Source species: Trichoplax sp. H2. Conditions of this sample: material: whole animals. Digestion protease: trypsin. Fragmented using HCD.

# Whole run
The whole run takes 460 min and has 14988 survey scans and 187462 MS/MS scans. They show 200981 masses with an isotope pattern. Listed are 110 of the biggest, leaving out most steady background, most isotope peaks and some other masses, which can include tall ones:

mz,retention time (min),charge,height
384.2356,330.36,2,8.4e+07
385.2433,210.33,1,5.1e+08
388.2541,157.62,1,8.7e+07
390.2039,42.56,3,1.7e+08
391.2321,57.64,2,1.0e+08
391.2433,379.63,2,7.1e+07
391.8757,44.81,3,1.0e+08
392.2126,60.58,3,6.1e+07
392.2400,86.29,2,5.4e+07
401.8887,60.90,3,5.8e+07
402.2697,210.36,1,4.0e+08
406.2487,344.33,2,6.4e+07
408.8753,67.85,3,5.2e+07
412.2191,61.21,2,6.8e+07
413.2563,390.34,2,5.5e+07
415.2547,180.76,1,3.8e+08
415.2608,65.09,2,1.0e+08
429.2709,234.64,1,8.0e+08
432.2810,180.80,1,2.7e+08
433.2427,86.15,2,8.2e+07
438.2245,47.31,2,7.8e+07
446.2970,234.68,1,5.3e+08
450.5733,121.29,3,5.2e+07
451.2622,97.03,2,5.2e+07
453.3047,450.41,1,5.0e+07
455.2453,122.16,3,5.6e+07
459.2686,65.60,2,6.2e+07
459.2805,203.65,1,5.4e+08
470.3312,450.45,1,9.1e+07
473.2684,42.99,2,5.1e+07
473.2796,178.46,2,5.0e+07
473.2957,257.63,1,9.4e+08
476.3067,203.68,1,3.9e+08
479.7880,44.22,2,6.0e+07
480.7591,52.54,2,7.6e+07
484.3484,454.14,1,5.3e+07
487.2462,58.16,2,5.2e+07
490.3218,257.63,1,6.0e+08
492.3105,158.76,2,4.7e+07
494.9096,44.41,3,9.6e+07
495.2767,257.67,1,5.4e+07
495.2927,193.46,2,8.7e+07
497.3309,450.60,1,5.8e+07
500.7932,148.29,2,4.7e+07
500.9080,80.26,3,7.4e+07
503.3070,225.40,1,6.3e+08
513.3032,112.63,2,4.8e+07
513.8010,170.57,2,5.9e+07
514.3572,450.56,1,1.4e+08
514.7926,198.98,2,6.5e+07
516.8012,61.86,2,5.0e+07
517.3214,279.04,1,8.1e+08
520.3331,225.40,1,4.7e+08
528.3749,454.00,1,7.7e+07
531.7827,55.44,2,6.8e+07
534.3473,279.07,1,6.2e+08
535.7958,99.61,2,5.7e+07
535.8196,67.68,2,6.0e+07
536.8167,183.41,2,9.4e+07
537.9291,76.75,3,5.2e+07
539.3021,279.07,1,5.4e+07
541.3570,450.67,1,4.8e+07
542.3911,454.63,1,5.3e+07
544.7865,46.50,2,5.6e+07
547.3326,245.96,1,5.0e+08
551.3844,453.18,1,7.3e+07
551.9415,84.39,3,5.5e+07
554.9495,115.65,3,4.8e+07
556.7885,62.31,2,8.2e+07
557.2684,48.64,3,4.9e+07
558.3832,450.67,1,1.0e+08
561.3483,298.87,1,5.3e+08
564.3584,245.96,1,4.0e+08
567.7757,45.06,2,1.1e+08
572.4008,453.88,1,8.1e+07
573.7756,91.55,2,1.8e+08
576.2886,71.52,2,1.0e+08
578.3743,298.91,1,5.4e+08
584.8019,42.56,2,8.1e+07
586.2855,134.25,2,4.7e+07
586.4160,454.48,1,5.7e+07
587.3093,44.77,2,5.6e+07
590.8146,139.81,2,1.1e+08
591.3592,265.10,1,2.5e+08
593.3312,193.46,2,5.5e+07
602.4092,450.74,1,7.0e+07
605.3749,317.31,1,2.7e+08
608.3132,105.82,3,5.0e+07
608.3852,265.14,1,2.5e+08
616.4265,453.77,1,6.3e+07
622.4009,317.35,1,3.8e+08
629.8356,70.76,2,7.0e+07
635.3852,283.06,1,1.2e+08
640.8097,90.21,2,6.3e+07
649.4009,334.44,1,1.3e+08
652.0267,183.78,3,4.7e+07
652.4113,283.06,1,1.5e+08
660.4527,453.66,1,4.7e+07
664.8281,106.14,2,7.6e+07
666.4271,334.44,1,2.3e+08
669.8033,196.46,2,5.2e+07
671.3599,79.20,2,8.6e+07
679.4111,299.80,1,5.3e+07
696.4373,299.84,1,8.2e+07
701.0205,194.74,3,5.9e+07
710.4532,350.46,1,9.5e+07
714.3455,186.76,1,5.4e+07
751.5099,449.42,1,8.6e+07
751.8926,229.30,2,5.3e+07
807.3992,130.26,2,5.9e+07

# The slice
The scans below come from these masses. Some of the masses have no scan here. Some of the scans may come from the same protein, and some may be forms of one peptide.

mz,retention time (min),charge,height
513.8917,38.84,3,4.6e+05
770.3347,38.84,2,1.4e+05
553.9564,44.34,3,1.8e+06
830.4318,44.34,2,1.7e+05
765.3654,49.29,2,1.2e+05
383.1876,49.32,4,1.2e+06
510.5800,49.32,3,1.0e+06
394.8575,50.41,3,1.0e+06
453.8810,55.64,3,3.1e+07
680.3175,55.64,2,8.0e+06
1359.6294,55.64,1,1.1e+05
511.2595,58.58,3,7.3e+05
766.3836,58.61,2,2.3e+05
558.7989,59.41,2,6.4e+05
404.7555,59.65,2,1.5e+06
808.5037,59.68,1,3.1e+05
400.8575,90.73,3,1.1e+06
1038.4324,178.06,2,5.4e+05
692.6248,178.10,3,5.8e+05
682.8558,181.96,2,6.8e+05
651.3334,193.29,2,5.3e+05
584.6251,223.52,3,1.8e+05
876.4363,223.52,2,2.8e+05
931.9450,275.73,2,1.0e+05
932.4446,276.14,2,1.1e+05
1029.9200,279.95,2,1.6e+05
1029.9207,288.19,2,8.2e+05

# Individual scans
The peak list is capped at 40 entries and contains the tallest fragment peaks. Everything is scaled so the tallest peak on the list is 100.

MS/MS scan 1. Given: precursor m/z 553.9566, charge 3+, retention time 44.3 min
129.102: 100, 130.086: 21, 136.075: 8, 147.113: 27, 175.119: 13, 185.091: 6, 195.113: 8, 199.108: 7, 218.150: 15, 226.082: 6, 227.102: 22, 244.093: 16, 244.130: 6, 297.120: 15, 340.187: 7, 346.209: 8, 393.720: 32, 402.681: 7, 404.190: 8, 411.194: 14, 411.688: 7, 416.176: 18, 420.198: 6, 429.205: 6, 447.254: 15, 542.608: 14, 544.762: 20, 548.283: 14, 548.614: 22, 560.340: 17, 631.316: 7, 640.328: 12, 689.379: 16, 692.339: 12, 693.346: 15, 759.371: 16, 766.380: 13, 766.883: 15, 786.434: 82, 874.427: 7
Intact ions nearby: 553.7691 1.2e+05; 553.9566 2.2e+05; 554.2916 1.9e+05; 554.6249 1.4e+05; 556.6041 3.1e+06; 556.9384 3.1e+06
Possible sequences:
  KDGDKTTQPELTGAAK (almost certain, 99%)
Protein: Cytosol aminopeptidase (TRIADDRAFT_32578, B3SB51, Trichoplax adhaerens)
Assigned peaks:
129.102: 100 <y1-H2O>, 130.086: 21 <y1-NH3>, 136.075: 8 <unknown>, 147.113: 27 <y1>, 175.119: 13 <unknown>, 185.091: 6 <unknown>, 195.113: 8 <unknown>, 199.108: 7 <unknown>, 218.150: 15 <y2>, 226.082: 6 <unknown>, 227.102: 22 <b2-NH3>, 244.093: 16 <unknown>, 244.130: 6 <b2>, 297.120: 15 <unknown>, 340.187: 7 <PEL internal>, 346.209: 8 <y4>, 393.720: 32 <y8²⁺>, 402.681: 7 <unknown>, 404.190: 8 <unknown>, 411.194: 14 <unknown>, 411.688: 7 <unknown>, 416.176: 18 <b4>, 420.198: 6 <unknown>, 429.205: 6 <b8-NH3²⁺>, 447.254: 15 <y5>, 542.608: 14 <unknown>, 544.762: 20 <unknown>, 548.283: 14 <precursor-NH3³⁺>, 548.614: 22 <precursor-NH3³⁺ iso1>, 560.340: 17 <y6>, 631.316: 7 <unknown>, 640.328: 12 <unknown>, 689.379: 16 <y7>, 692.339: 12 <unknown>, 693.346: 15 <unknown>, 759.371: 16 <unknown>, 766.380: 13 <y15²⁺>, 766.883: 15 <y15²⁺ iso1>, 786.434: 82 <y8>, 874.427: 7 <b8>

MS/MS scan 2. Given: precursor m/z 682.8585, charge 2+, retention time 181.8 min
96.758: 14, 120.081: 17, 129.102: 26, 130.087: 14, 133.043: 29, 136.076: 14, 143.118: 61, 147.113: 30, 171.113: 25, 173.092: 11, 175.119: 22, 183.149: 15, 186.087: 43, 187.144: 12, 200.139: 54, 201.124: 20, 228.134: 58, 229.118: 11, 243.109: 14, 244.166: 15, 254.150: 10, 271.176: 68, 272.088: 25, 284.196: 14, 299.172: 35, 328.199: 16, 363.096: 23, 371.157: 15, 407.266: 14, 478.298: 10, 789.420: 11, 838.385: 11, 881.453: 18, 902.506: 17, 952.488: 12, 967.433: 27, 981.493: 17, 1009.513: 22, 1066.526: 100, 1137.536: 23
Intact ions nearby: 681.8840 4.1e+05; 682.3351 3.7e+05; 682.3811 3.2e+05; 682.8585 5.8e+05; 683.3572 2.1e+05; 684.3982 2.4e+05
Possible sequences:
  AGGIGGAC[Carbamidomethyl]TAAAFLK (highly likely, 90%)
Protein: Cytosol aminopeptidase (TRIADDRAFT_32578, B3SB51, Trichoplax adhaerens)
Assigned peaks:
96.758: 14 <unknown>, 120.081: 17 <Imm-F>, 129.102: 26 <y1-H2O>, 130.087: 14 <y1-NH3>, 133.043: 29 <Imm-C(cam)>, 136.076: 14 <unknown>, 143.118: 61 <unknown>, 147.113: 30 <y1>, 171.113: 25 <unknown>, 173.092: 11 <unknown>, 175.119: 22 <unknown>, 183.149: 15 <unknown>, 186.087: 43 <b3>, 187.144: 12 <unknown>, 200.139: 54 <unknown>, 201.124: 20 <unknown>, 228.134: 58 <GGI internal>, 229.118: 11 <unknown>, 243.109: 14 <unknown>, 244.166: 15 <unknown>, 254.150: 10 <unknown>, 271.176: 68 <a4>, 272.088: 25 <unknown>, 284.196: 14 <unknown>, 299.172: 35 <b4>, 328.199: 16 <unknown>, 363.096: 23 <unknown>, 371.157: 15 <unknown>, 407.266: 14 <y3>, 478.298: 10 <y4>, 789.420: 11 <unknown>, 838.385: 11 <unknown>, 881.453: 18 <y8>, 902.506: 17 <unknown>, 952.488: 12 <y9>, 967.433: 27 <unknown>, 981.493: 17 <unknown>, 1009.513: 22 <y10>, 1066.526: 100 <y11>, 1137.536: 23 <unknown>

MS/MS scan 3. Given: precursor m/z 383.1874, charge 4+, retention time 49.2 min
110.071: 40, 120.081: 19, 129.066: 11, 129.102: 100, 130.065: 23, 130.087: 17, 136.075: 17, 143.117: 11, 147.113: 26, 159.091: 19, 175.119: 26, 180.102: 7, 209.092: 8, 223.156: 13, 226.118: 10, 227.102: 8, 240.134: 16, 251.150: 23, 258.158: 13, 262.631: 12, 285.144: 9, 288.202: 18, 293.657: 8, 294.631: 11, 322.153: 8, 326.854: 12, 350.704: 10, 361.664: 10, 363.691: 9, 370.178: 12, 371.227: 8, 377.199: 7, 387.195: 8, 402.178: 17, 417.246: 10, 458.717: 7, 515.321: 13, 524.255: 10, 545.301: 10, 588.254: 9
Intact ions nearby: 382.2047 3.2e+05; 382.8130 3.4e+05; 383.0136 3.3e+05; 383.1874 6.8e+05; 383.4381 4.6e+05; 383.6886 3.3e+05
Possible sequences:
  ANKNWLTNHEM[Oxidation]R (highly likely, 90%)
Protein: Aminopeptidase (TRIADDRAFT_63531, B3RHX6, Trichoplax adhaerens)
Assigned peaks:
110.071: 40 <Imm-H>, 120.081: 19 <unknown>, 129.066: 11 <unknown>, 129.102: 100 <unknown>, 130.065: 23 <unknown>, 130.087: 17 <unknown>, 136.075: 17 <unknown>, 143.117: 11 <unknown>, 147.113: 26 <unknown>, 159.091: 19 <Imm-W>, 175.119: 26 <y1>, 180.102: 7 <unknown>, 209.092: 8 <unknown>, 223.156: 13 <unknown>, 226.118: 10 <unknown>, 227.102: 8 <unknown>, 240.134: 16 <unknown>, 251.150: 23 <unknown>, 258.158: 13 <y2-CH4SO>, 262.631: 12 <y4-CH4SO²⁺>, 285.144: 9 <unknown>, 288.202: 18 <unknown>, 293.657: 8 <unknown>, 294.631: 11 <y4²⁺>, 322.153: 8 <y2>, 326.854: 12 <unknown>, 350.704: 10 <unknown>, 361.664: 10 <unknown>, 363.691: 9 <unknown>, 370.178: 12 <y6-CH4SO²⁺>, 371.227: 8 <unknown>, 377.199: 7 <unknown>, 387.195: 8 <y3-CH4SO>, 402.178: 17 <y6²⁺>, 417.246: 10 <unknown>, 458.717: 7 <y7²⁺>, 515.321: 13 <unknown>, 524.255: 10 <y4-CH4SO>, 545.301: 10 <unknown>, 588.254: 9 <y4>

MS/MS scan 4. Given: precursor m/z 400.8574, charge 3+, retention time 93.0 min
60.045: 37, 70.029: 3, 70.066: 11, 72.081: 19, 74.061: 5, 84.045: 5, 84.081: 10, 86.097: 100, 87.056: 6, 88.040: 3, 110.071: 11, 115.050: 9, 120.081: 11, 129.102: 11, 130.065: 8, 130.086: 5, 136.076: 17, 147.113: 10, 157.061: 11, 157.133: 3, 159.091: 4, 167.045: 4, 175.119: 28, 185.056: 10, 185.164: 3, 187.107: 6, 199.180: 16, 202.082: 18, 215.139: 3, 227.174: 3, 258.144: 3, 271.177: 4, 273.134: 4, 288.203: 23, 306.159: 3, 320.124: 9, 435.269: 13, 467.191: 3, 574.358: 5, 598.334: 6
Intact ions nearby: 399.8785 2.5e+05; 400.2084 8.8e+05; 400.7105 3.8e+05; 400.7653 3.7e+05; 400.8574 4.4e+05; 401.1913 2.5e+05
Possible sequences:
  NWLTNHEMR (highly likely, 90%)
Protein: Aminopeptidase (TRIADDRAFT_63531, B3RHX6, Trichoplax adhaerens)
Assigned peaks:
60.045: 37 <unknown>, 70.029: 3 <unknown>, 70.066: 11 <unknown>, 72.081: 19 <unknown>, 74.061: 5 <Imm-T>, 84.045: 5 <Imm-E-H2O>, 84.081: 10 <unknown>, 86.097: 100 <Imm-L/I>, 87.056: 6 <a1>, 88.040: 3 <unknown>, 110.071: 11 <Imm-H>, 115.050: 9 <unknown>, 120.081: 11 <unknown>, 129.102: 11 <unknown>, 130.065: 8 <unknown>, 130.086: 5 <unknown>, 136.076: 17 <unknown>, 147.113: 10 <unknown>, 157.061: 11 <unknown>, 157.133: 3 <unknown>, 159.091: 4 <Imm-W>, 167.045: 4 <unknown>, 175.119: 28 <y1>, 185.056: 10 <unknown>, 185.164: 3 <unknown>, 187.107: 6 <unknown>, 199.180: 16 <unknown>, 202.082: 18 <unknown>, 215.139: 3 <unknown>, 227.174: 3 <unknown>, 258.144: 3 <unknown>, 271.177: 4 <unknown>, 273.134: 4 <a2>, 288.203: 23 <unknown>, 306.159: 3 <y2>, 320.124: 9 <unknown>, 435.269: 13 <unknown>, 467.191: 3 <unknown>, 574.358: 5 <unknown>, 598.334: 6 <unknown>

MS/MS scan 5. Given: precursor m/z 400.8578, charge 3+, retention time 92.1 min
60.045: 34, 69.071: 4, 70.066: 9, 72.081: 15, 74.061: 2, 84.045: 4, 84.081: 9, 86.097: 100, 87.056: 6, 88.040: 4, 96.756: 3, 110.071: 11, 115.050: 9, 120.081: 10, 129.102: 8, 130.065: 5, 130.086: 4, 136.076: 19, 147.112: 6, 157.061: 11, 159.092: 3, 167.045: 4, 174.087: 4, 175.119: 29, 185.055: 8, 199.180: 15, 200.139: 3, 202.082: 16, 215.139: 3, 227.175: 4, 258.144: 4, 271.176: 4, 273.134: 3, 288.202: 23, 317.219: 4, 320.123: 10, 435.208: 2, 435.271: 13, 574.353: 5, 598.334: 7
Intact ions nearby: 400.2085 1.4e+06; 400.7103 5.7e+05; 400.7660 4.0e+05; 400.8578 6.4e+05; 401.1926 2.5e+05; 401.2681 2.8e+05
Possible sequences:
  NWLTNHEMR (more likely than not, 75%)
Protein: Aminopeptidase (TRIADDRAFT_63531, B3RHX6, Trichoplax adhaerens), if the peptide is right
Assigned peaks:
60.045: 34 <unknown>, 69.071: 4 <unknown>, 70.066: 9 <unknown>, 72.081: 15 <unknown>, 74.061: 2 <Imm-T>, 84.045: 4 <Imm-E-H2O>, 84.081: 9 <unknown>, 86.097: 100 <Imm-L/I>, 87.056: 6 <a1>, 88.040: 4 <unknown>, 96.756: 3 <unknown>, 110.071: 11 <Imm-H>, 115.050: 9 <unknown>, 120.081: 10 <unknown>, 129.102: 8 <unknown>, 130.065: 5 <unknown>, 130.086: 4 <unknown>, 136.076: 19 <unknown>, 147.112: 6 <unknown>, 157.061: 11 <unknown>, 159.092: 3 <Imm-W>, 167.045: 4 <unknown>, 174.087: 4 <unknown>, 175.119: 29 <y1>, 185.055: 8 <unknown>, 199.180: 15 <unknown>, 200.139: 3 <unknown>, 202.082: 16 <unknown>, 215.139: 3 <unknown>, 227.175: 4 <unknown>, 258.144: 4 <unknown>, 271.176: 4 <unknown>, 273.134: 3 <a2>, 288.202: 23 <unknown>, 317.219: 4 <unknown>, 320.123: 10 <unknown>, 435.208: 2 <y3>, 435.271: 13 <unknown>, 574.353: 5 <unknown>, 598.334: 7 <unknown>

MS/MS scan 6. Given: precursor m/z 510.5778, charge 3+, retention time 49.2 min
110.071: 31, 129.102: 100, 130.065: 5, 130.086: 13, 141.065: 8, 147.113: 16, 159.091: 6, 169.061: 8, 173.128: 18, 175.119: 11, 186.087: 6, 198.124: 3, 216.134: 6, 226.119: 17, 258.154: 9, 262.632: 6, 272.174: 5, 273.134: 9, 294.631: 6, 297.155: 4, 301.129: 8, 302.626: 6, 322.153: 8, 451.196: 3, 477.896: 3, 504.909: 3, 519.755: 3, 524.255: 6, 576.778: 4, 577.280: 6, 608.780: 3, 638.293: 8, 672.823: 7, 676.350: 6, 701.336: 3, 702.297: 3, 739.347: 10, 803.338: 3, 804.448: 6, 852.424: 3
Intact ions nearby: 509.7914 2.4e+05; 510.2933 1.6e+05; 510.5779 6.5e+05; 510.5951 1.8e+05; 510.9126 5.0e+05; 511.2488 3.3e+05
Same neutral mass as scan 3, at another charge and at about the same time. The peaks in common include scan 3's y1, y2 and y4²⁺.
Possible sequences:
  ANKNWLTNHEM[Oxidation]R (highly likely, 90%)
Protein: Aminopeptidase (TRIADDRAFT_63531, B3RHX6, Trichoplax adhaerens)
Assigned peaks:
110.071: 31 <Imm-H>, 129.102: 100 <unknown>, 130.065: 5 <unknown>, 130.086: 13 <unknown>, 141.065: 8 <unknown>, 147.113: 16 <unknown>, 159.091: 6 <Imm-W>, 169.061: 8 <b2-NH3>, 173.128: 18 <unknown>, 175.119: 11 <y1>, 186.087: 6 <b2>, 198.124: 3 <unknown>, 216.134: 6 <unknown>, 226.119: 17 <unknown>, 258.154: 9 <y2-CH4SO>, 262.632: 6 <y4-CH4SO²⁺>, 272.174: 5 <unknown>, 273.134: 9 <unknown>, 294.631: 6 <y4²⁺>, 297.155: 4 <b3-NH3>, 301.129: 8 <unknown>, 302.626: 6 <unknown>, 322.153: 8 <y2>, 451.196: 3 <y3>, 477.896: 3 <unknown>, 504.909: 3 <precursor-NH3³⁺>, 519.755: 3 <unknown>, 524.255: 6 <y4-CH4SO>, 576.778: 4 <y9-CH4SO²⁺>, 577.280: 6 <unknown>, 608.780: 3 <y9²⁺>, 638.293: 8 <unknown>, 672.823: 7 <y10²⁺>, 676.350: 6 <unknown>, 701.336: 3 <unknown>, 702.297: 3 <y5>, 739.347: 10 <y6-CH4SO>, 803.338: 3 <y6>, 804.448: 6 <unknown>, 852.424: 3 <y7-CH4SO>

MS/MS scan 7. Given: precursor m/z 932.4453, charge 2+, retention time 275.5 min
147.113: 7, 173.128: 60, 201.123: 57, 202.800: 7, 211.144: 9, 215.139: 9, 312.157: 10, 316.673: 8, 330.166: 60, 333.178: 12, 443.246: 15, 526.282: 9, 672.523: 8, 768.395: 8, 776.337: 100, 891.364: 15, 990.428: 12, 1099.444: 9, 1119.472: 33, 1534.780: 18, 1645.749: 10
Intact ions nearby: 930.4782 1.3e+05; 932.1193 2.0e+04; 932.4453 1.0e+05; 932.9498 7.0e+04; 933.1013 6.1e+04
Possible sequences:
  SLELSTIEVDPC[Carbamidomethyl]WDAK at M+1 (almost certain, 99%)
Protein: Cytosol aminopeptidase (TRIADDRAFT_32578, B3SB51, Trichoplax adhaerens)
Assigned peaks:
147.113: 7 <y1>, 173.128: 60 <a2>, 201.123: 57 <b2>, 202.800: 7 <unknown>, 211.144: 9 <unknown>, 215.139: 9 <TI internal>, 312.157: 10 <b3-H2O>, 316.673: 8 <unknown>, 330.166: 60 <b3>, 333.178: 12 <y3>, 443.246: 15 <b4>, 526.282: 9 <unknown>, 672.523: 8 <unknown>, 768.395: 8 <unknown>, 776.337: 100 <y6>, 891.364: 15 <y7>, 990.428: 12 <y8>, 1099.444: 9 <unknown>, 1119.472: 33 <y9>, 1534.780: 18 <unknown>, 1645.749: 10 <b14>

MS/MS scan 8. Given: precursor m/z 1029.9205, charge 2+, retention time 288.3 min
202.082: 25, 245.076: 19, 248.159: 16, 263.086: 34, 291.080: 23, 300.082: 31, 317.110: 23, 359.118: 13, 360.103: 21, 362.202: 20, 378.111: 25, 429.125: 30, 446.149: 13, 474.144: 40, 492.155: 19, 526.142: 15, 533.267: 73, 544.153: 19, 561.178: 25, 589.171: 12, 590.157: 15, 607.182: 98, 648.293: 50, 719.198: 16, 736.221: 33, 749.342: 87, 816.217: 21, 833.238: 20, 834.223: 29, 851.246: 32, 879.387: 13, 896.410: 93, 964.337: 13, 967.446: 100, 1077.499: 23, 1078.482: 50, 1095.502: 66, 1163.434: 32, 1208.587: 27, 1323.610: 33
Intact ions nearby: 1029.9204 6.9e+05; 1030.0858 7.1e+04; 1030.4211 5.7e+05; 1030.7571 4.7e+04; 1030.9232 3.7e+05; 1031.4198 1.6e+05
Possible sequences:
  C[Pyro-carbamidomethyl]FSNDEDIQAFTDGNNTK (more likely than not, 75%)
Protein: Microsomal glutathione S-transferase 1 (TRIADDRAFT_63627, B3RNC7, Trichoplax adhaerens), if the peptide is right
Assigned peaks:
202.082: 25 <SN internal>, 245.076: 19 <DE internal>, 248.159: 16 <y2>, 263.086: 34 <a2>, 291.080: 23 <b2>, 300.082: 31 <unknown>, 317.110: 23 <SND internal>, 359.118: 13 <NDE internal>, 360.103: 21 <b3-H2O>, 362.202: 20 <y3>, 378.111: 25 <b3>, 429.125: 30 <unknown>, 446.149: 13 <SNDE internal>, 474.144: 40 <b4-H2O>, 492.155: 19 <b4>, 526.142: 15 <unknown>, 533.267: 73 <y5>, 544.153: 19 <unknown>, 561.178: 25 <unknown>, 589.171: 12 <b5-H2O>, 590.157: 15 <b5-NH3>, 607.182: 98 <b5>, 648.293: 50 <y6>, 719.198: 16 <b6-NH3>, 736.221: 33 <b6>, 749.342: 87 <y7>, 816.217: 21 <unknown>, 833.238: 20 <b7-H2O>, 834.223: 29 <b7-NH3>, 851.246: 32 <b7>, 879.387: 13 <y8-NH3>, 896.410: 93 <y8>, 964.337: 13 <b8>, 967.446: 100 <y9>, 1077.499: 23 <y10-H2O>, 1078.482: 50 <y10-NH3>, 1095.502: 66 <y10>, 1163.434: 32 <b10>, 1208.587: 27 <y11>, 1323.610: 33 <y12>

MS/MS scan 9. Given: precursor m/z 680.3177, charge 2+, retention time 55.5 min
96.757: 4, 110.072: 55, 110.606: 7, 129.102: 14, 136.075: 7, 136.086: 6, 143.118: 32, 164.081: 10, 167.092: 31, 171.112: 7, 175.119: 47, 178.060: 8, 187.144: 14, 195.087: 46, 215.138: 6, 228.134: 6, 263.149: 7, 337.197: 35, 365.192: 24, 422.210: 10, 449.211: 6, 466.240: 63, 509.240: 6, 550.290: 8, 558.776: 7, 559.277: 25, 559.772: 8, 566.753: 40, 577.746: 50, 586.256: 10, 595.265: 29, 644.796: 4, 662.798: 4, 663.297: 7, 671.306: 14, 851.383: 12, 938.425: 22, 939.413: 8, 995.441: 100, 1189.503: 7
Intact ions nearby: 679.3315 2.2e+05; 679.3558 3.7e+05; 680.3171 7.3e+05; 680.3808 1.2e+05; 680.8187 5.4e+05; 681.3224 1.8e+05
Possible sequences:
  AVGHGSGDEFVER (almost certain, 99%)
Protein: Microsomal glutathione S-transferase 1 (TRIADDRAFT_63627, B3RNC7, Trichoplax adhaerens)
Assigned peaks:
96.757: 4 <unknown>, 110.072: 55 <Imm-H>, 110.606: 7 <unknown>, 129.102: 14 <unknown>, 136.075: 7 <unknown>, 136.086: 6 <unknown>, 143.118: 32 <a2>, 164.081: 10 <unknown>, 167.092: 31 <GH-CO internal>, 171.112: 7 <b2>, 175.119: 47 <y1>, 178.060: 8 <unknown>, 187.144: 14 <unknown>, 195.087: 46 <GH internal>, 215.138: 6 <unknown>, 228.134: 6 <b3>, 263.149: 7 <unknown>, 337.197: 35 <a4>, 365.192: 24 <b4>, 422.210: 10 <b5>, 449.211: 6 <unknown>, 466.240: 63 <unknown>, 509.240: 6 <b6>, 550.290: 8 <y4>, 558.776: 7 <unknown>, 559.277: 25 <unknown>, 559.772: 8 <unknown>, 566.753: 40 <y10²⁺>, 577.746: 50 <unknown>, 586.256: 10 <y11-H2O²⁺>, 595.265: 29 <y11²⁺>, 644.796: 4 <y12²⁺>, 662.798: 4 <unknown>, 663.297: 7 <unknown>, 671.306: 14 <precursor-H2O²⁺>, 851.383: 12 <y7>, 938.425: 22 <y8>, 939.413: 8 <unknown>, 995.441: 100 <y9>, 1189.503: 7 <y11>

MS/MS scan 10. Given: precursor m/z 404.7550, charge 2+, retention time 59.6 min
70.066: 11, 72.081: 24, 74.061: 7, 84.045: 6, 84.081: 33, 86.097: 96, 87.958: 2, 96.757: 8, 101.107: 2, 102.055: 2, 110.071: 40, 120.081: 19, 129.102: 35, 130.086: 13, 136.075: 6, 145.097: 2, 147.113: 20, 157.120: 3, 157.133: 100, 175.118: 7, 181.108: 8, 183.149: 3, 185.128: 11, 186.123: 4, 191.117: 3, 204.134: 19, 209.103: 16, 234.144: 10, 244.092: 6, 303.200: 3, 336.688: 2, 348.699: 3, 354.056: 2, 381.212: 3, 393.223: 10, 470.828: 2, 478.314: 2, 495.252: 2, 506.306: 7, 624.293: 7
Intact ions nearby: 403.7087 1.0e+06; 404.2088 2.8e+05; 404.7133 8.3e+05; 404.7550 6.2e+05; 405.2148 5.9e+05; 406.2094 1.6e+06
Possible sequences:
  HALAIVGK (almost certain, 99%)
Protein: Cytosol aminopeptidase (TRIADDRAFT_32578, B3SB51, Trichoplax adhaerens)
Assigned peaks:
70.066: 11 <unknown>, 72.081: 24 <Imm-V>, 74.061: 7 <unknown>, 84.045: 6 <unknown>, 84.081: 33 <Imm-K-NH3>, 86.097: 96 <Imm-L/I>, 87.958: 2 <unknown>, 96.757: 8 <unknown>, 101.107: 2 <Imm-K>, 102.055: 2 <unknown>, 110.071: 40 <Imm-H>, 120.081: 19 <unknown>, 129.102: 35 <y1-H2O>, 130.086: 13 <y1-NH3>, 136.075: 6 <unknown>, 145.097: 2 <unknown>, 147.113: 20 <y1>, 157.120: 3 <unknown>, 157.133: 100 <AL-CO internal>, 175.118: 7 <unknown>, 181.108: 8 <a2>, 183.149: 3 <unknown>, 185.128: 11 <AL internal>, 186.123: 4 <y2-H2O>, 191.117: 3 <unknown>, 204.134: 19 <y2>, 209.103: 16 <b2>, 234.144: 10 <unknown>, 244.092: 6 <unknown>, 303.200: 3 <y3>, 336.688: 2 <unknown>, 348.699: 3 <unknown>, 354.056: 2 <unknown>, 381.212: 3 <unknown>, 393.223: 10 <b4>, 470.828: 2 <unknown>, 478.314: 2 <a5>, 495.252: 2 <unknown>, 506.306: 7 <b5>, 624.293: 7 <unknown>

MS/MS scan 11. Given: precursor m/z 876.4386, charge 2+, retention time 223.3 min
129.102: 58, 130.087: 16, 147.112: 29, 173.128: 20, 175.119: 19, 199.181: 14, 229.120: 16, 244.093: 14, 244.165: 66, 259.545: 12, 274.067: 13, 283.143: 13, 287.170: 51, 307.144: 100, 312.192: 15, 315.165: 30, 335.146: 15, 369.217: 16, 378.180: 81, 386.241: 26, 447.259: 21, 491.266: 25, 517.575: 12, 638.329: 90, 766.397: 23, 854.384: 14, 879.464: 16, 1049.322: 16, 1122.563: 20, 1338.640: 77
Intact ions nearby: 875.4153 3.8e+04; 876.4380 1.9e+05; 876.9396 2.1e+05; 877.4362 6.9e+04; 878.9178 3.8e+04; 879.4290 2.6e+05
Possible sequences:
  VGSGLSEENLQFLAC[Carbamidomethyl]K (almost certain, 99%)
Protein: STAT transcription factor protein interaction domain-containing protein (TRIADDRAFT_52438, B3RID7, Trichoplax adhaerens)
Assigned peaks:
129.102: 58 <a2>, 130.087: 16 <y1-NH3>, 147.112: 29 <y1>, 173.128: 20 <unknown>, 175.119: 19 <unknown>, 199.181: 14 <unknown>, 229.120: 16 <unknown>, 244.093: 14 <EN internal>, 244.165: 66 <unknown>, 259.545: 12 <unknown>, 274.067: 13 <unknown>, 283.143: 13 <b4-H2O>, 287.170: 51 <unknown>, 307.144: 100 <y2>, 312.192: 15 <unknown>, 315.165: 30 <GSGL internal>, 335.146: 15 <unknown>, 369.217: 16 <unknown>, 378.180: 81 <y3>, 386.241: 26 <unknown>, 447.259: 21 <unknown>, 491.266: 25 <y4>, 517.575: 12 <unknown>, 638.329: 90 <y5>, 766.397: 23 <y6>, 854.384: 14 <unknown>, 879.464: 16 <y7>, 1049.322: 16 <unknown>, 1122.563: 20 <y9>, 1338.640: 77 <y11>

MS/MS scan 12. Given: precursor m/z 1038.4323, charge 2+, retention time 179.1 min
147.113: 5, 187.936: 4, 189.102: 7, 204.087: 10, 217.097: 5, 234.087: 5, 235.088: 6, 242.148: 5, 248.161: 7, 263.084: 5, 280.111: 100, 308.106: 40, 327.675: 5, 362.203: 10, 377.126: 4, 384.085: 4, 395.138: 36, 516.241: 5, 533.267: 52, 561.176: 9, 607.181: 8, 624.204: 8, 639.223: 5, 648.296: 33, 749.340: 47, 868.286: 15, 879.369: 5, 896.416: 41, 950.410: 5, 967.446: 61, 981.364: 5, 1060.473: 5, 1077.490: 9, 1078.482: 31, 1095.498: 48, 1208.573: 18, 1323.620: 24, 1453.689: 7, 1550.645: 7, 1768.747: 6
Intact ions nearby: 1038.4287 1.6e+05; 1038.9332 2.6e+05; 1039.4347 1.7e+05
Possible sequences:
  C[Carbamidomethyl]FSNDEDIQAFTDGNNTK (almost certain, 99%)
Protein: Microsomal glutathione S-transferase 1 (TRIADDRAFT_63627, B3RNC7, Trichoplax adhaerens)
Assigned peaks:
147.113: 5 <y1>, 187.936: 4 <unknown>, 189.102: 7 <unknown>, 204.087: 10 <unknown>, 217.097: 5 <unknown>, 234.087: 5 <unknown>, 235.088: 6 <unknown>, 242.148: 5 <IQ internal>, 248.161: 7 <y2>, 263.084: 5 <unknown>, 280.111: 100 <a2>, 308.106: 40 <b2>, 327.675: 5 <unknown>, 362.203: 10 <y3>, 377.126: 4 <b3-H2O>, 384.085: 4 <unknown>, 395.138: 36 <b3>, 516.241: 5 <y5-NH3>, 533.267: 52 <y5>, 561.176: 9 <unknown>, 607.181: 8 <b5-NH3>, 624.204: 8 <b5>, 639.223: 5 <unknown>, 648.296: 33 <y6>, 749.340: 47 <y7>, 868.286: 15 <b7>, 879.369: 5 <y8-NH3>, 896.416: 41 <y8>, 950.410: 5 <y9-NH3>, 967.446: 61 <y9>, 981.364: 5 <b8>, 1060.473: 5 <unknown>, 1077.490: 9 <y10-H2O>, 1078.482: 31 <y10-NH3>, 1095.498: 48 <y10>, 1208.573: 18 <y11>, 1323.620: 24 <y12>, 1453.689: 7 <unknown>, 1550.645: 7 <y14-NH3>, 1768.747: 6 <y16>

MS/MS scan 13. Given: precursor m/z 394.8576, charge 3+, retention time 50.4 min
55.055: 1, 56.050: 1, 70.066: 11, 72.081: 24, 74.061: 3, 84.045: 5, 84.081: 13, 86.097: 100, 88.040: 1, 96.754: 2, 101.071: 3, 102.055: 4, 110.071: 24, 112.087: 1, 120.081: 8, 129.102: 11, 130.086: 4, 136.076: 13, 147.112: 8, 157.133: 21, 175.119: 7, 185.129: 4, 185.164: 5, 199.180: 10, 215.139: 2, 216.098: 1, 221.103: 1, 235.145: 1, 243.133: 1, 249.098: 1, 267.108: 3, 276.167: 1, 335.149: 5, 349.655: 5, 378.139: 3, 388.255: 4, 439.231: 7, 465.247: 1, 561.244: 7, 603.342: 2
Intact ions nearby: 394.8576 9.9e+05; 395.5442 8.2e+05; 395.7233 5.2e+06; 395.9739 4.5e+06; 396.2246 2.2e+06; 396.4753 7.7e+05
Possible sequences:
  LLEEHPEC[Carbamidomethyl]R (almost certain, 98%)
Protein: STAT transcription factor protein interaction domain-containing protein (TRIADDRAFT_52438, B3RID7, Trichoplax adhaerens)
Assigned peaks:
55.055: 1 <unknown>, 56.050: 1 <unknown>, 70.066: 11 <Imm-P>, 72.081: 24 <unknown>, 74.061: 3 <unknown>, 84.045: 5 <Imm-E-H2O>, 84.081: 13 <unknown>, 86.097: 100 <Imm-L/I>, 88.040: 1 <unknown>, 96.754: 2 <unknown>, 101.071: 3 <unknown>, 102.055: 4 <Imm-E>, 110.071: 24 <Imm-H>, 112.087: 1 <Imm-R-NH3>, 120.081: 8 <unknown>, 129.102: 11 <unknown>, 130.086: 4 <unknown>, 136.076: 13 <unknown>, 147.112: 8 <unknown>, 157.133: 21 <unknown>, 175.119: 7 <y1>, 185.129: 4 <unknown>, 185.164: 5 <unknown>, 199.180: 10 <a2>, 215.139: 2 <LE-CO internal>, 216.098: 1 <unknown>, 221.103: 1 <unknown>, 235.145: 1 <unknown>, 243.133: 1 <LE internal>, 249.098: 1 <EH-H2O internal>, 267.108: 3 <EH internal>, 276.167: 1 <unknown>, 335.149: 5 <y2>, 349.655: 5 <y5²⁺>, 378.139: 3 <unknown>, 388.255: 4 <unknown>, 439.231: 7 <unknown>, 465.247: 1 <unknown>, 561.244: 7 <y4>, 603.342: 2 <unknown>

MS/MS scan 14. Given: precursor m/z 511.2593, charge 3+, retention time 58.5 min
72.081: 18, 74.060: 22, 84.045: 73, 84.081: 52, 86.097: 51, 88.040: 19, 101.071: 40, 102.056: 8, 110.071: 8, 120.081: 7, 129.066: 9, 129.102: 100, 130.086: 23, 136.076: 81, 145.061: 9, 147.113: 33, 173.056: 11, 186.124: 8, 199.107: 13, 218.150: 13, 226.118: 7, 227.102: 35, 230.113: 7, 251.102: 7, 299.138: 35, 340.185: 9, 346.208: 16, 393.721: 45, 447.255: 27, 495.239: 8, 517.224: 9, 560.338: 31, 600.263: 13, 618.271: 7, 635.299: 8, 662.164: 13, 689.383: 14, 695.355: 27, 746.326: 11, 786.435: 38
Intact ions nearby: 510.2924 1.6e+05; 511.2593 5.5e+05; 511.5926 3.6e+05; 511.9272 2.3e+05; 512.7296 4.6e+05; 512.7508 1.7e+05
Against scan 1, this peptide measures about 128.09 Da lighter. Recurring here: scan 1's y1, y2, y4, y5, y6, y7, y8 and y8²⁺. Moved by the same mass: that scan's b8 to 746.33 (b7 here).
Possible sequences:
  DGDKTTQPELTGAAK (almost certain, 99%)
Protein: Cytosol aminopeptidase (TRIADDRAFT_32578, B3SB51, Trichoplax adhaerens)
Assigned peaks:
72.081: 18 <unknown>, 74.060: 22 <y1²⁺>, 84.045: 73 <Imm-E-H2O>, 84.081: 52 <Imm-K-NH3>, 86.097: 51 <Imm-L/I>, 88.040: 19 <a1>, 101.071: 40 <Imm-Q>, 102.056: 8 <Imm-E>, 110.071: 8 <unknown>, 120.081: 7 <unknown>, 129.066: 9 <GA internal>, 129.102: 100 <y1-H2O>, 130.086: 23 <y1-NH3>, 136.076: 81 <unknown>, 145.061: 9 <a2>, 147.113: 33 <y1>, 173.056: 11 <b2>, 186.124: 8 <unknown>, 199.107: 13 <PE-CO internal>, 218.150: 13 <y2>, 226.118: 7 <QP internal>, 227.102: 35 <PE internal>, 230.113: 7 <TQ internal>, 251.102: 7 <unknown>, 299.138: 35 <unknown>, 340.185: 9 <PEL internal>, 346.208: 16 <y4>, 393.721: 45 <y8²⁺>, 447.255: 27 <y5>, 495.239: 8 <unknown>, 517.224: 9 <b5>, 560.338: 31 <y6>, 600.263: 13 <b6-H2O>, 618.271: 7 <b6>, 635.299: 8 <unknown>, 662.164: 13 <unknown>, 689.383: 14 <y7>, 695.355: 27 <unknown>, 746.326: 11 <b7>, 786.435: 38 <y8>

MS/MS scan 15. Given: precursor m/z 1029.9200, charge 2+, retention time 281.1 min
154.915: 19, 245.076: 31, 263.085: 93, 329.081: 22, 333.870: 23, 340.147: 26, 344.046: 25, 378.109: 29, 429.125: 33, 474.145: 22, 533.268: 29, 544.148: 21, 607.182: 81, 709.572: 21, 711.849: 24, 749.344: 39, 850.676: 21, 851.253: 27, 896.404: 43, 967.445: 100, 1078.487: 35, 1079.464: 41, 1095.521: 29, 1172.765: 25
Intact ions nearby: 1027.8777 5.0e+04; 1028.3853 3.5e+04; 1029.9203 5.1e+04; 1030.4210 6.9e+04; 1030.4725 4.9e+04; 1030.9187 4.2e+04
Possible sequences:
  C[Pyro-carbamidomethyl]FSNDEDIQAFTDGNNTK (about even, 40%)
Protein: Microsomal glutathione S-transferase 1 (TRIADDRAFT_63627, B3RNC7, Trichoplax adhaerens), if the peptide is right
Assigned peaks:
154.915: 19 <unknown>, 245.076: 31 <DE internal>, 263.085: 93 <a2>, 329.081: 22 <unknown>, 333.870: 23 <unknown>, 340.147: 26 <unknown>, 344.046: 25 <unknown>, 378.109: 29 <b3>, 429.125: 33 <unknown>, 474.145: 22 <b4-H2O>, 533.268: 29 <y5>, 544.148: 21 <unknown>, 607.182: 81 <b5>, 709.572: 21 <unknown>, 711.849: 24 <unknown>, 749.344: 39 <y7>, 850.676: 21 <unknown>, 851.253: 27 <b7>, 896.404: 43 <y8>, 967.445: 100 <y9>, 1078.487: 35 <y10-NH3>, 1079.464: 41 <unknown>, 1095.521: 29 <y10>, 1172.765: 25 <unknown>

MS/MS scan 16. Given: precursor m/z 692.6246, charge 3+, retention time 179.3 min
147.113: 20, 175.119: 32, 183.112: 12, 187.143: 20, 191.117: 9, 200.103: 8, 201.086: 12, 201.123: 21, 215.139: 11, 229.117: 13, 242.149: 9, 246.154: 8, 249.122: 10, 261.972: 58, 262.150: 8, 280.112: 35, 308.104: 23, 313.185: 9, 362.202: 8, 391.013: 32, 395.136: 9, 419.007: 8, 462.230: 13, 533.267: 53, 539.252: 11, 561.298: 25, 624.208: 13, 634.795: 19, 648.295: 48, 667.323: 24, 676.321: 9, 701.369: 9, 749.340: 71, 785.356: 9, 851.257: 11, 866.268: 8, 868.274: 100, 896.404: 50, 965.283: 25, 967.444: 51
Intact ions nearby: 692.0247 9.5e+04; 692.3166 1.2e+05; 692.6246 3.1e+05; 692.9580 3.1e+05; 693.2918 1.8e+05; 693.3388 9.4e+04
Same neutral mass as scan 12, in a different charge state and at about the same time. The peaks in common include that scan's b7, y1, y3, y5, y6, y7, y8 and y9.
Possible sequences:
  C[Carbamidomethyl]FSNDEDIQAFTDGNNTK (almost certain, 99%)
Protein: Microsomal glutathione S-transferase 1 (TRIADDRAFT_63627, B3RNC7, Trichoplax adhaerens)
Assigned peaks:
147.113: 20 <y1>, 175.119: 32 <unknown>, 183.112: 12 <unknown>, 187.143: 20 <unknown>, 191.117: 9 <unknown>, 200.103: 8 <QA internal>, 201.086: 12 <unknown>, 201.123: 21 <DI-CO internal>, 215.139: 11 <unknown>, 229.117: 13 <DI internal>, 242.149: 9 <IQ internal>, 246.154: 8 <unknown>, 249.122: 10 <FT internal>, 261.972: 58 <unknown>, 262.150: 8 <unknown>, 280.112: 35 <a2>, 308.104: 23 <b2>, 313.185: 9 <IQA internal>, 362.202: 8 <y3>, 391.013: 32 <unknown>, 395.136: 9 <b3>, 419.007: 8 <unknown>, 462.230: 13 <unknown>, 533.267: 53 <y5>, 539.252: 11 <y10-H2O²⁺>, 561.298: 25 <unknown>, 624.208: 13 <b5>, 634.795: 19 <unknown>, 648.295: 48 <y6>, 667.323: 24 <unknown>, 676.321: 9 <unknown>, 701.369: 9 <unknown>, 749.340: 71 <y7>, 785.356: 9 <unknown>, 851.257: 11 <b7-NH3>, 866.268: 8 <unknown>, 868.274: 100 <b7>, 896.404: 50 <y8>, 965.283: 25 <unknown>, 967.444: 51 <y9>

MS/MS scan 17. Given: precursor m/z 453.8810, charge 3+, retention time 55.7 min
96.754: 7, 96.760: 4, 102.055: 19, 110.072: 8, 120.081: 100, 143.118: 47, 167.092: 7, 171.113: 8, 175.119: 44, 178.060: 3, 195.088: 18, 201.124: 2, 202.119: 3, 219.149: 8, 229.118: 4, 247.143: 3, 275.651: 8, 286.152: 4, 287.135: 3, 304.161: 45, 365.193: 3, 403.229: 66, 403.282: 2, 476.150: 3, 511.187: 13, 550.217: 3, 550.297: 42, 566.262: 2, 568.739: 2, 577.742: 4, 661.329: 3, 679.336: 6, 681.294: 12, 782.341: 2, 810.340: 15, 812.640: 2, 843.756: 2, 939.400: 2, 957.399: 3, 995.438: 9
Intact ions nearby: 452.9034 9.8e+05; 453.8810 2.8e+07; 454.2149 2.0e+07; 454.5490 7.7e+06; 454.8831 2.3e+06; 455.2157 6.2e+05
The same neutral mass as scan 9, at another charge and at about the same time. The peaks in common include scan 9's b2, b4, y1, y4 and y9.
Possible sequences:
  AVGHGSGDEFVER (almost certain, 99%)
Protein: Microsomal glutathione S-transferase 1 (TRIADDRAFT_63627, B3RNC7, Trichoplax adhaerens)
Assigned peaks:
96.754: 7 <unknown>, 96.760: 4 <unknown>, 102.055: 19 <Imm-E>, 110.072: 8 <Imm-H>, 120.081: 100 <Imm-F>, 143.118: 47 <a2>, 167.092: 7 <GH-CO internal>, 171.113: 8 <b2>, 175.119: 44 <y1>, 178.060: 3 <unknown>, 195.088: 18 <GH internal>, 201.124: 2 <VE-CO internal>, 202.119: 3 <y3²⁺>, 219.149: 8 <FV-CO internal>, 229.118: 4 <VE internal>, 247.143: 3 <FV internal>, 275.651: 8 <y4²⁺>, 286.152: 4 <y2-H2O>, 287.135: 3 <y2-NH3>, 304.161: 45 <y2>, 365.193: 3 <b4>, 403.229: 66 <y3>, 403.282: 2 <unknown>, 476.150: 3 <unknown>, 511.187: 13 <unknown>, 550.217: 3 <unknown>, 550.297: 42 <y4>, 566.262: 2 <b7>, 568.739: 2 <unknown>, 577.742: 4 <unknown>, 661.329: 3 <y5-H2O>, 679.336: 6 <y5>, 681.294: 12 <b8>, 782.341: 2 <a9>, 810.340: 15 <b9>, 812.640: 2 <unknown>, 843.756: 2 <unknown>, 939.400: 2 <b10-H2O>, 957.399: 3 <b10>, 995.438: 9 <y9>

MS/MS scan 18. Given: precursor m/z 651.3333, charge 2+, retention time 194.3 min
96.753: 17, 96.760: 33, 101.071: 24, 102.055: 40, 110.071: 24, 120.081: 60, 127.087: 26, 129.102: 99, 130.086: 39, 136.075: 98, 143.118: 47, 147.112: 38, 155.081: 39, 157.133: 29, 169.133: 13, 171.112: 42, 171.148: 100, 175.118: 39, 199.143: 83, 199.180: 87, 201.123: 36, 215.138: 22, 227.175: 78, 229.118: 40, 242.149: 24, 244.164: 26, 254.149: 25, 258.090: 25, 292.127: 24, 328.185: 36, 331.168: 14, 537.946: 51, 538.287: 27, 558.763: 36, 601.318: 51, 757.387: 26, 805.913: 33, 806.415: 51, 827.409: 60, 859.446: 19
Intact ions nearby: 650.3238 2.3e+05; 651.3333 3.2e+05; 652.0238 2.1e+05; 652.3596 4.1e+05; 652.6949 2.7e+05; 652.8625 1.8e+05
Possible sequences:
  VVEFPEPLDEK (almost certain, 99%)
Protein: STAT transcription factor protein interaction domain-containing protein (TRIADDRAFT_52438, B3RID7, Trichoplax adhaerens)
Assigned peaks:
96.753: 17 <unknown>, 96.760: 33 <unknown>, 101.071: 24 <unknown>, 102.055: 40 <Imm-E>, 110.071: 24 <unknown>, 120.081: 60 <Imm-F>, 127.087: 26 <unknown>, 129.102: 99 <y1-H2O>, 130.086: 39 <y1-NH3>, 136.075: 98 <unknown>, 143.118: 47 <unknown>, 147.112: 38 <y1>, 155.081: 39 <unknown>, 157.133: 29 <unknown>, 169.133: 13 <unknown>, 171.112: 42 <unknown>, 171.148: 100 <a2>, 175.118: 39 <unknown>, 199.143: 83 <b2>, 199.180: 87 <unknown>, 201.123: 36 <unknown>, 215.138: 22 <unknown>, 227.175: 78 <unknown>, 229.118: 40 <unknown>, 242.149: 24 <unknown>, 244.164: 26 <unknown>, 254.149: 25 <unknown>, 258.090: 25 <unknown>, 292.127: 24 <unknown>, 328.185: 36 <b3>, 331.168: 14 <unknown>, 537.946: 51 <unknown>, 538.287: 27 <unknown>, 558.763: 36 <unknown>, 601.318: 51 <y5>, 757.387: 26 <unknown>, 805.913: 33 <unknown>, 806.415: 51 <unknown>, 827.409: 60 <y7>, 859.446: 19 <unknown>

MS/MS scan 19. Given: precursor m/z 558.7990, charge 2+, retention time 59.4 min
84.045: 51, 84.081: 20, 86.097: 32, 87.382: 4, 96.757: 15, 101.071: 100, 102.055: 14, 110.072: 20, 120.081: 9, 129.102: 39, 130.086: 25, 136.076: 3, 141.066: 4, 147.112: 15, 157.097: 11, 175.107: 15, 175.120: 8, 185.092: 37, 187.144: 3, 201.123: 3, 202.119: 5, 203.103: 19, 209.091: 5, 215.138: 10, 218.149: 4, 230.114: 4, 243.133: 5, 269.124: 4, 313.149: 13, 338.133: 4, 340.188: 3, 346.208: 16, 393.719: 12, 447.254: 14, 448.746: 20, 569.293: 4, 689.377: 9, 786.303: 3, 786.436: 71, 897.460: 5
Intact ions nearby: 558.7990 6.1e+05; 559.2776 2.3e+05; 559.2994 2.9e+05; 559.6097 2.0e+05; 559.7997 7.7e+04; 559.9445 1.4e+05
Against scan 14, this peptide measures about 415.17 Da lighter. Recurring here: that scan's y1, y2, y4, y5, y7, y8 and y8²⁺. Moved by the same mass: that scan's b6 to 203.10 (b2 here).
Possible sequences:
  TTQPELTGAAK (almost certain, 99%)
Protein: Cytosol aminopeptidase (TRIADDRAFT_32578, B3SB51, Trichoplax adhaerens)
Assigned peaks:
84.045: 51 <Imm-E-H2O>, 84.081: 20 <Imm-K-NH3>, 86.097: 32 <Imm-L/I>, 87.382: 4 <unknown>, 96.757: 15 <unknown>, 101.071: 100 <Imm-Q>, 102.055: 14 <Imm-E>, 110.072: 20 <unknown>, 120.081: 9 <unknown>, 129.102: 39 <y1-H2O>, 130.086: 25 <y1-NH3>, 136.076: 3 <unknown>, 141.066: 4 <unknown>, 147.112: 15 <y1>, 157.097: 11 <unknown>, 175.107: 15 <a2>, 175.120: 8 <unknown>, 185.092: 37 <b2-H2O>, 187.144: 3 <LT-CO internal>, 201.123: 3 <y2-NH3>, 202.119: 5 <TQ-CO internal>, 203.103: 19 <b2>, 209.091: 5 <unknown>, 215.138: 10 <LT internal>, 218.149: 4 <y2>, 230.114: 4 <TQ internal>, 243.133: 5 <EL internal>, 269.124: 4 <unknown>, 313.149: 13 <b3-H2O>, 338.133: 4 <unknown>, 340.188: 3 <PEL internal>, 346.208: 16 <y4>, 393.719: 12 <y8²⁺>, 447.254: 14 <y5>, 448.746: 20 <y9-H2O²⁺>, 569.293: 4 <PELTGA internal>, 689.377: 9 <y7>, 786.303: 3 <unknown>, 786.436: 71 <y8>, 897.460: 5 <y9-NH3>

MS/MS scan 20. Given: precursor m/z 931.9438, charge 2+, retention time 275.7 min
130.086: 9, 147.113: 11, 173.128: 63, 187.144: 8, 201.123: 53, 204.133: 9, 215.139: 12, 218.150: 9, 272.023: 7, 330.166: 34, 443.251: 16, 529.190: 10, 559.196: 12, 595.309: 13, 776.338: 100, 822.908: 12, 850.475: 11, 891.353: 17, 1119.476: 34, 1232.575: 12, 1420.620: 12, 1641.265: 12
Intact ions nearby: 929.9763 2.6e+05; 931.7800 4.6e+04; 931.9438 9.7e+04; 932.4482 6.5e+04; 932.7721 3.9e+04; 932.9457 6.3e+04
Possible sequences:
  SLELSTIEVDPC[Carbamidomethyl]WDAK (almost certain, 99%)
Protein: Cytosol aminopeptidase (TRIADDRAFT_32578, B3SB51, Trichoplax adhaerens)
Assigned peaks:
130.086: 9 <y1-NH3>, 147.113: 11 <y1>, 173.128: 63 <a2>, 187.144: 8 <TI-CO internal>, 201.123: 53 <b2>, 204.133: 9 <unknown>, 215.139: 12 <TI internal>, 218.150: 9 <y2>, 272.023: 7 <unknown>, 330.166: 34 <b3>, 443.251: 16 <b4>, 529.190: 10 <unknown>, 559.196: 12 <DPC[Carbamidomethyl]W internal>, 595.309: 13 <unknown>, 776.338: 100 <y6>, 822.908: 12 <unknown>, 850.475: 11 <unknown>, 891.353: 17 <y7>, 1119.476: 34 <y9>, 1232.575: 12 <y10>, 1420.620: 12 <y12>, 1641.265: 12 <unknown>

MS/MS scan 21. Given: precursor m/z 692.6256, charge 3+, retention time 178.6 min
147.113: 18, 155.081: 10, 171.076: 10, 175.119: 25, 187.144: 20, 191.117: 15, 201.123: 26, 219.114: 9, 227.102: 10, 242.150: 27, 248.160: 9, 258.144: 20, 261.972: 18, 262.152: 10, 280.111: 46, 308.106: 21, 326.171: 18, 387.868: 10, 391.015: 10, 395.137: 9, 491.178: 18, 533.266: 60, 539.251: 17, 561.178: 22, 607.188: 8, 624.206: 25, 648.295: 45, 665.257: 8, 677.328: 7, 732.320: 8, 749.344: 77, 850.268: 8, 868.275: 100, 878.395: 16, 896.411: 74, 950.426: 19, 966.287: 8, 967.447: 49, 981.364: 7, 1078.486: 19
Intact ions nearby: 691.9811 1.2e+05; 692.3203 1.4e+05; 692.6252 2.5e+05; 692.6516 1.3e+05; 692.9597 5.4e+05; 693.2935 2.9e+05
Same precursor as scan 16. Recurring here: scan 16's b5, b7, y1, y5, y6, y7, y8 and y9.
Possible sequences:
  C[Carbamidomethyl]FSNDEDIQAFTDGNNTK (almost certain, 99%)
Protein: Microsomal glutathione S-transferase 1 (TRIADDRAFT_63627, B3RNC7, Trichoplax adhaerens)
Assigned peaks:
147.113: 18 <y1>, 155.081: 10 <unknown>, 171.076: 10 <unknown>, 175.119: 25 <unknown>, 187.144: 20 <unknown>, 191.117: 15 <AF-CO internal>, 201.123: 26 <unknown>, 219.114: 9 <AF internal>, 227.102: 10 <unknown>, 242.150: 27 <IQ internal>, 248.160: 9 <y2>, 258.144: 20 <unknown>, 261.972: 18 <unknown>, 262.152: 10 <unknown>, 280.111: 46 <a2>, 308.106: 21 <b2>, 326.171: 18 <unknown>, 387.868: 10 <unknown>, 391.015: 10 <unknown>, 395.137: 9 <b3>, 491.178: 18 <unknown>, 533.266: 60 <y5>, 539.251: 17 <y10-H2O²⁺>, 561.178: 22 <unknown>, 607.188: 8 <unknown>, 624.206: 25 <b5>, 648.295: 45 <y6>, 665.257: 8 <unknown>, 677.328: 7 <unknown>, 732.320: 8 <y7-NH3>, 749.344: 77 <y7>, 850.268: 8 <b7-H2O>, 868.275: 100 <b7>, 878.395: 16 <y8-H2O>, 896.411: 74 <y8>, 950.426: 19 <y9-NH3>, 966.287: 8 <unknown>, 967.447: 49 <y9>, 981.364: 7 <b8>, 1078.486: 19 <y10-NH3>

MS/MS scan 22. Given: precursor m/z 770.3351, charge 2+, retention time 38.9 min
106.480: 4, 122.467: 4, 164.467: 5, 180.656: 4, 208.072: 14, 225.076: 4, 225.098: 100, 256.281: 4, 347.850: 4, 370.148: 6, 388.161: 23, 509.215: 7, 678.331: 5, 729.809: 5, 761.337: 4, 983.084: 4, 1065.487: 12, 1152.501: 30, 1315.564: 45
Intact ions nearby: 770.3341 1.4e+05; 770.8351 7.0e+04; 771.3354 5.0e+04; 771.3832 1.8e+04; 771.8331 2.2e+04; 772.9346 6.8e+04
Possible sequences:
  SHYSGSGNQISC[Carbamidomethyl]SR (highly likely, 90%)
Protein: STAT transcription factor protein interaction domain-containing protein (TRIADDRAFT_52438, B3RID7, Trichoplax adhaerens)
Assigned peaks:
106.480: 4 <unknown>, 122.467: 4 <unknown>, 164.467: 5 <unknown>, 180.656: 4 <unknown>, 208.072: 14 <unknown>, 225.076: 4 <unknown>, 225.098: 100 <b2>, 256.281: 4 <unknown>, 347.850: 4 <unknown>, 370.148: 6 <b3-H2O>, 388.161: 23 <b3>, 509.215: 7 <y4>, 678.331: 5 <unknown>, 729.809: 5 <unknown>, 761.337: 4 <precursor-H2O²⁺>, 983.084: 4 <unknown>, 1065.487: 12 <y10>, 1152.501: 30 <y11>, 1315.564: 45 <y12>

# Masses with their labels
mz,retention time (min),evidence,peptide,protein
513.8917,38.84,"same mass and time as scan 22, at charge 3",SHYSGSGNQISC[Carbamidomethyl]SR,STAT transcription factor protein interaction domain-containing protein (B3RID7)
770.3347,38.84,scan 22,SHYSGSGNQISC[Carbamidomethyl]SR,STAT transcription factor protein interaction domain-containing protein (B3RID7)
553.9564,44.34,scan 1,KDGDKTTQPELTGAAK,Cytosol aminopeptidase (B3SB51)
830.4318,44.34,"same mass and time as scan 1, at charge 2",KDGDKTTQPELTGAAK,Cytosol aminopeptidase (B3SB51)
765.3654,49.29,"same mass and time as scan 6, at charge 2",ANKNWLTNHEM[Oxidation]R,Aminopeptidase (B3RHX6)
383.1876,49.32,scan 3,ANKNWLTNHEM[Oxidation]R,Aminopeptidase (B3RHX6)
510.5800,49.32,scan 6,ANKNWLTNHEM[Oxidation]R,Aminopeptidase (B3RHX6)
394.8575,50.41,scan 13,LLEEHPEC[Carbamidomethyl]R,STAT transcription factor protein interaction domain-containing protein (B3RID7)
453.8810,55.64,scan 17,AVGHGSGDEFVER,Microsomal glutathione S-transferase 1 (B3RNC7)
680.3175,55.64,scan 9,AVGHGSGDEFVER,Microsomal glutathione S-transferase 1 (B3RNC7)
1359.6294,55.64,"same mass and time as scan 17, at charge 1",AVGHGSGDEFVER,Microsomal glutathione S-transferase 1 (B3RNC7)
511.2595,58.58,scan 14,DGDKTTQPELTGAAK,Cytosol aminopeptidase (B3SB51)
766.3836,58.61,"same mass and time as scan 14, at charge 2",DGDKTTQPELTGAAK,Cytosol aminopeptidase (B3SB51)
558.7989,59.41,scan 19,TTQPELTGAAK,Cytosol aminopeptidase (B3SB51)
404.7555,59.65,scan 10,HALAIVGK,Cytosol aminopeptidase (B3SB51)
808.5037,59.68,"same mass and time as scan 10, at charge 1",HALAIVGK,Cytosol aminopeptidase (B3SB51)
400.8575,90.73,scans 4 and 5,NWLTNHEMR,Aminopeptidase (B3RHX6)
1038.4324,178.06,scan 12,C[Carbamidomethyl]FSNDEDIQAFTDGNNTK,Microsomal glutathione S-transferase 1 (B3RNC7)
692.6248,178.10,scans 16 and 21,C[Carbamidomethyl]FSNDEDIQAFTDGNNTK,Microsomal glutathione S-transferase 1 (B3RNC7)
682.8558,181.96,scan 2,AGGIGGAC[Carbamidomethyl]TAAAFLK,Cytosol aminopeptidase (B3SB51)
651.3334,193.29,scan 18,VVEFPEPLDEK,STAT transcription factor protein interaction domain-containing protein (B3RID7)
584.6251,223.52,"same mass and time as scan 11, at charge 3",VGSGLSEENLQFLAC[Carbamidomethyl]K,STAT transcription factor protein interaction domain-containing protein (B3RID7)
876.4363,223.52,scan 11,VGSGLSEENLQFLAC[Carbamidomethyl]K,STAT transcription factor protein interaction domain-containing protein (B3RID7)
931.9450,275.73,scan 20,SLELSTIEVDPC[Carbamidomethyl]WDAK,Cytosol aminopeptidase (B3SB51)
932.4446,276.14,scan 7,SLELSTIEVDPC[Carbamidomethyl]WDAK at M+1,Cytosol aminopeptidase (B3SB51)
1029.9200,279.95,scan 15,C[Pyro-carbamidomethyl]FSNDEDIQAFTDGNNTK (only a guess),"Microsomal glutathione S-transferase 1 (B3RNC7), if the peptide is right"
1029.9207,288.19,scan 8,C[Pyro-carbamidomethyl]FSNDEDIQAFTDGNNTK (uncertain),"Microsomal glutathione S-transferase 1 (B3RNC7), if the peptide is right"

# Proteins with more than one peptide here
- Scans 1, 2, 7, 10, 14, 19 and 20: 6 peptides of Cytosol aminopeptidase (TRIADDRAFT_32578, B3SB51, Trichoplax adhaerens). These scans cover residues 10-25, 101-116, 248-255 and 430-444 of its 493 residues.
- Scans 3, 4 and 6: 2 peptides of Aminopeptidase (TRIADDRAFT_63531, B3RHX6, Trichoplax adhaerens). These scans cover residues 970-981 of its 991 residues. Scan 5 may belong here too.
- Scans 9, 12, 16, 17 and 21: 2 peptides of Microsomal glutathione S-transferase 1 (TRIADDRAFT_63627, B3RNC7, Trichoplax adhaerens). These scans cover residues 44-74 of its 148 residues. Scans 8 and 15 may belong here too.
- Scans 11, 13, 18 and 22: 4 peptides of STAT transcription factor protein interaction domain-containing protein (TRIADDRAFT_52438, B3RID7, Trichoplax adhaerens). These scans cover residues 189-197, 505-520, 565-575 and 609-622 of its 711 residues.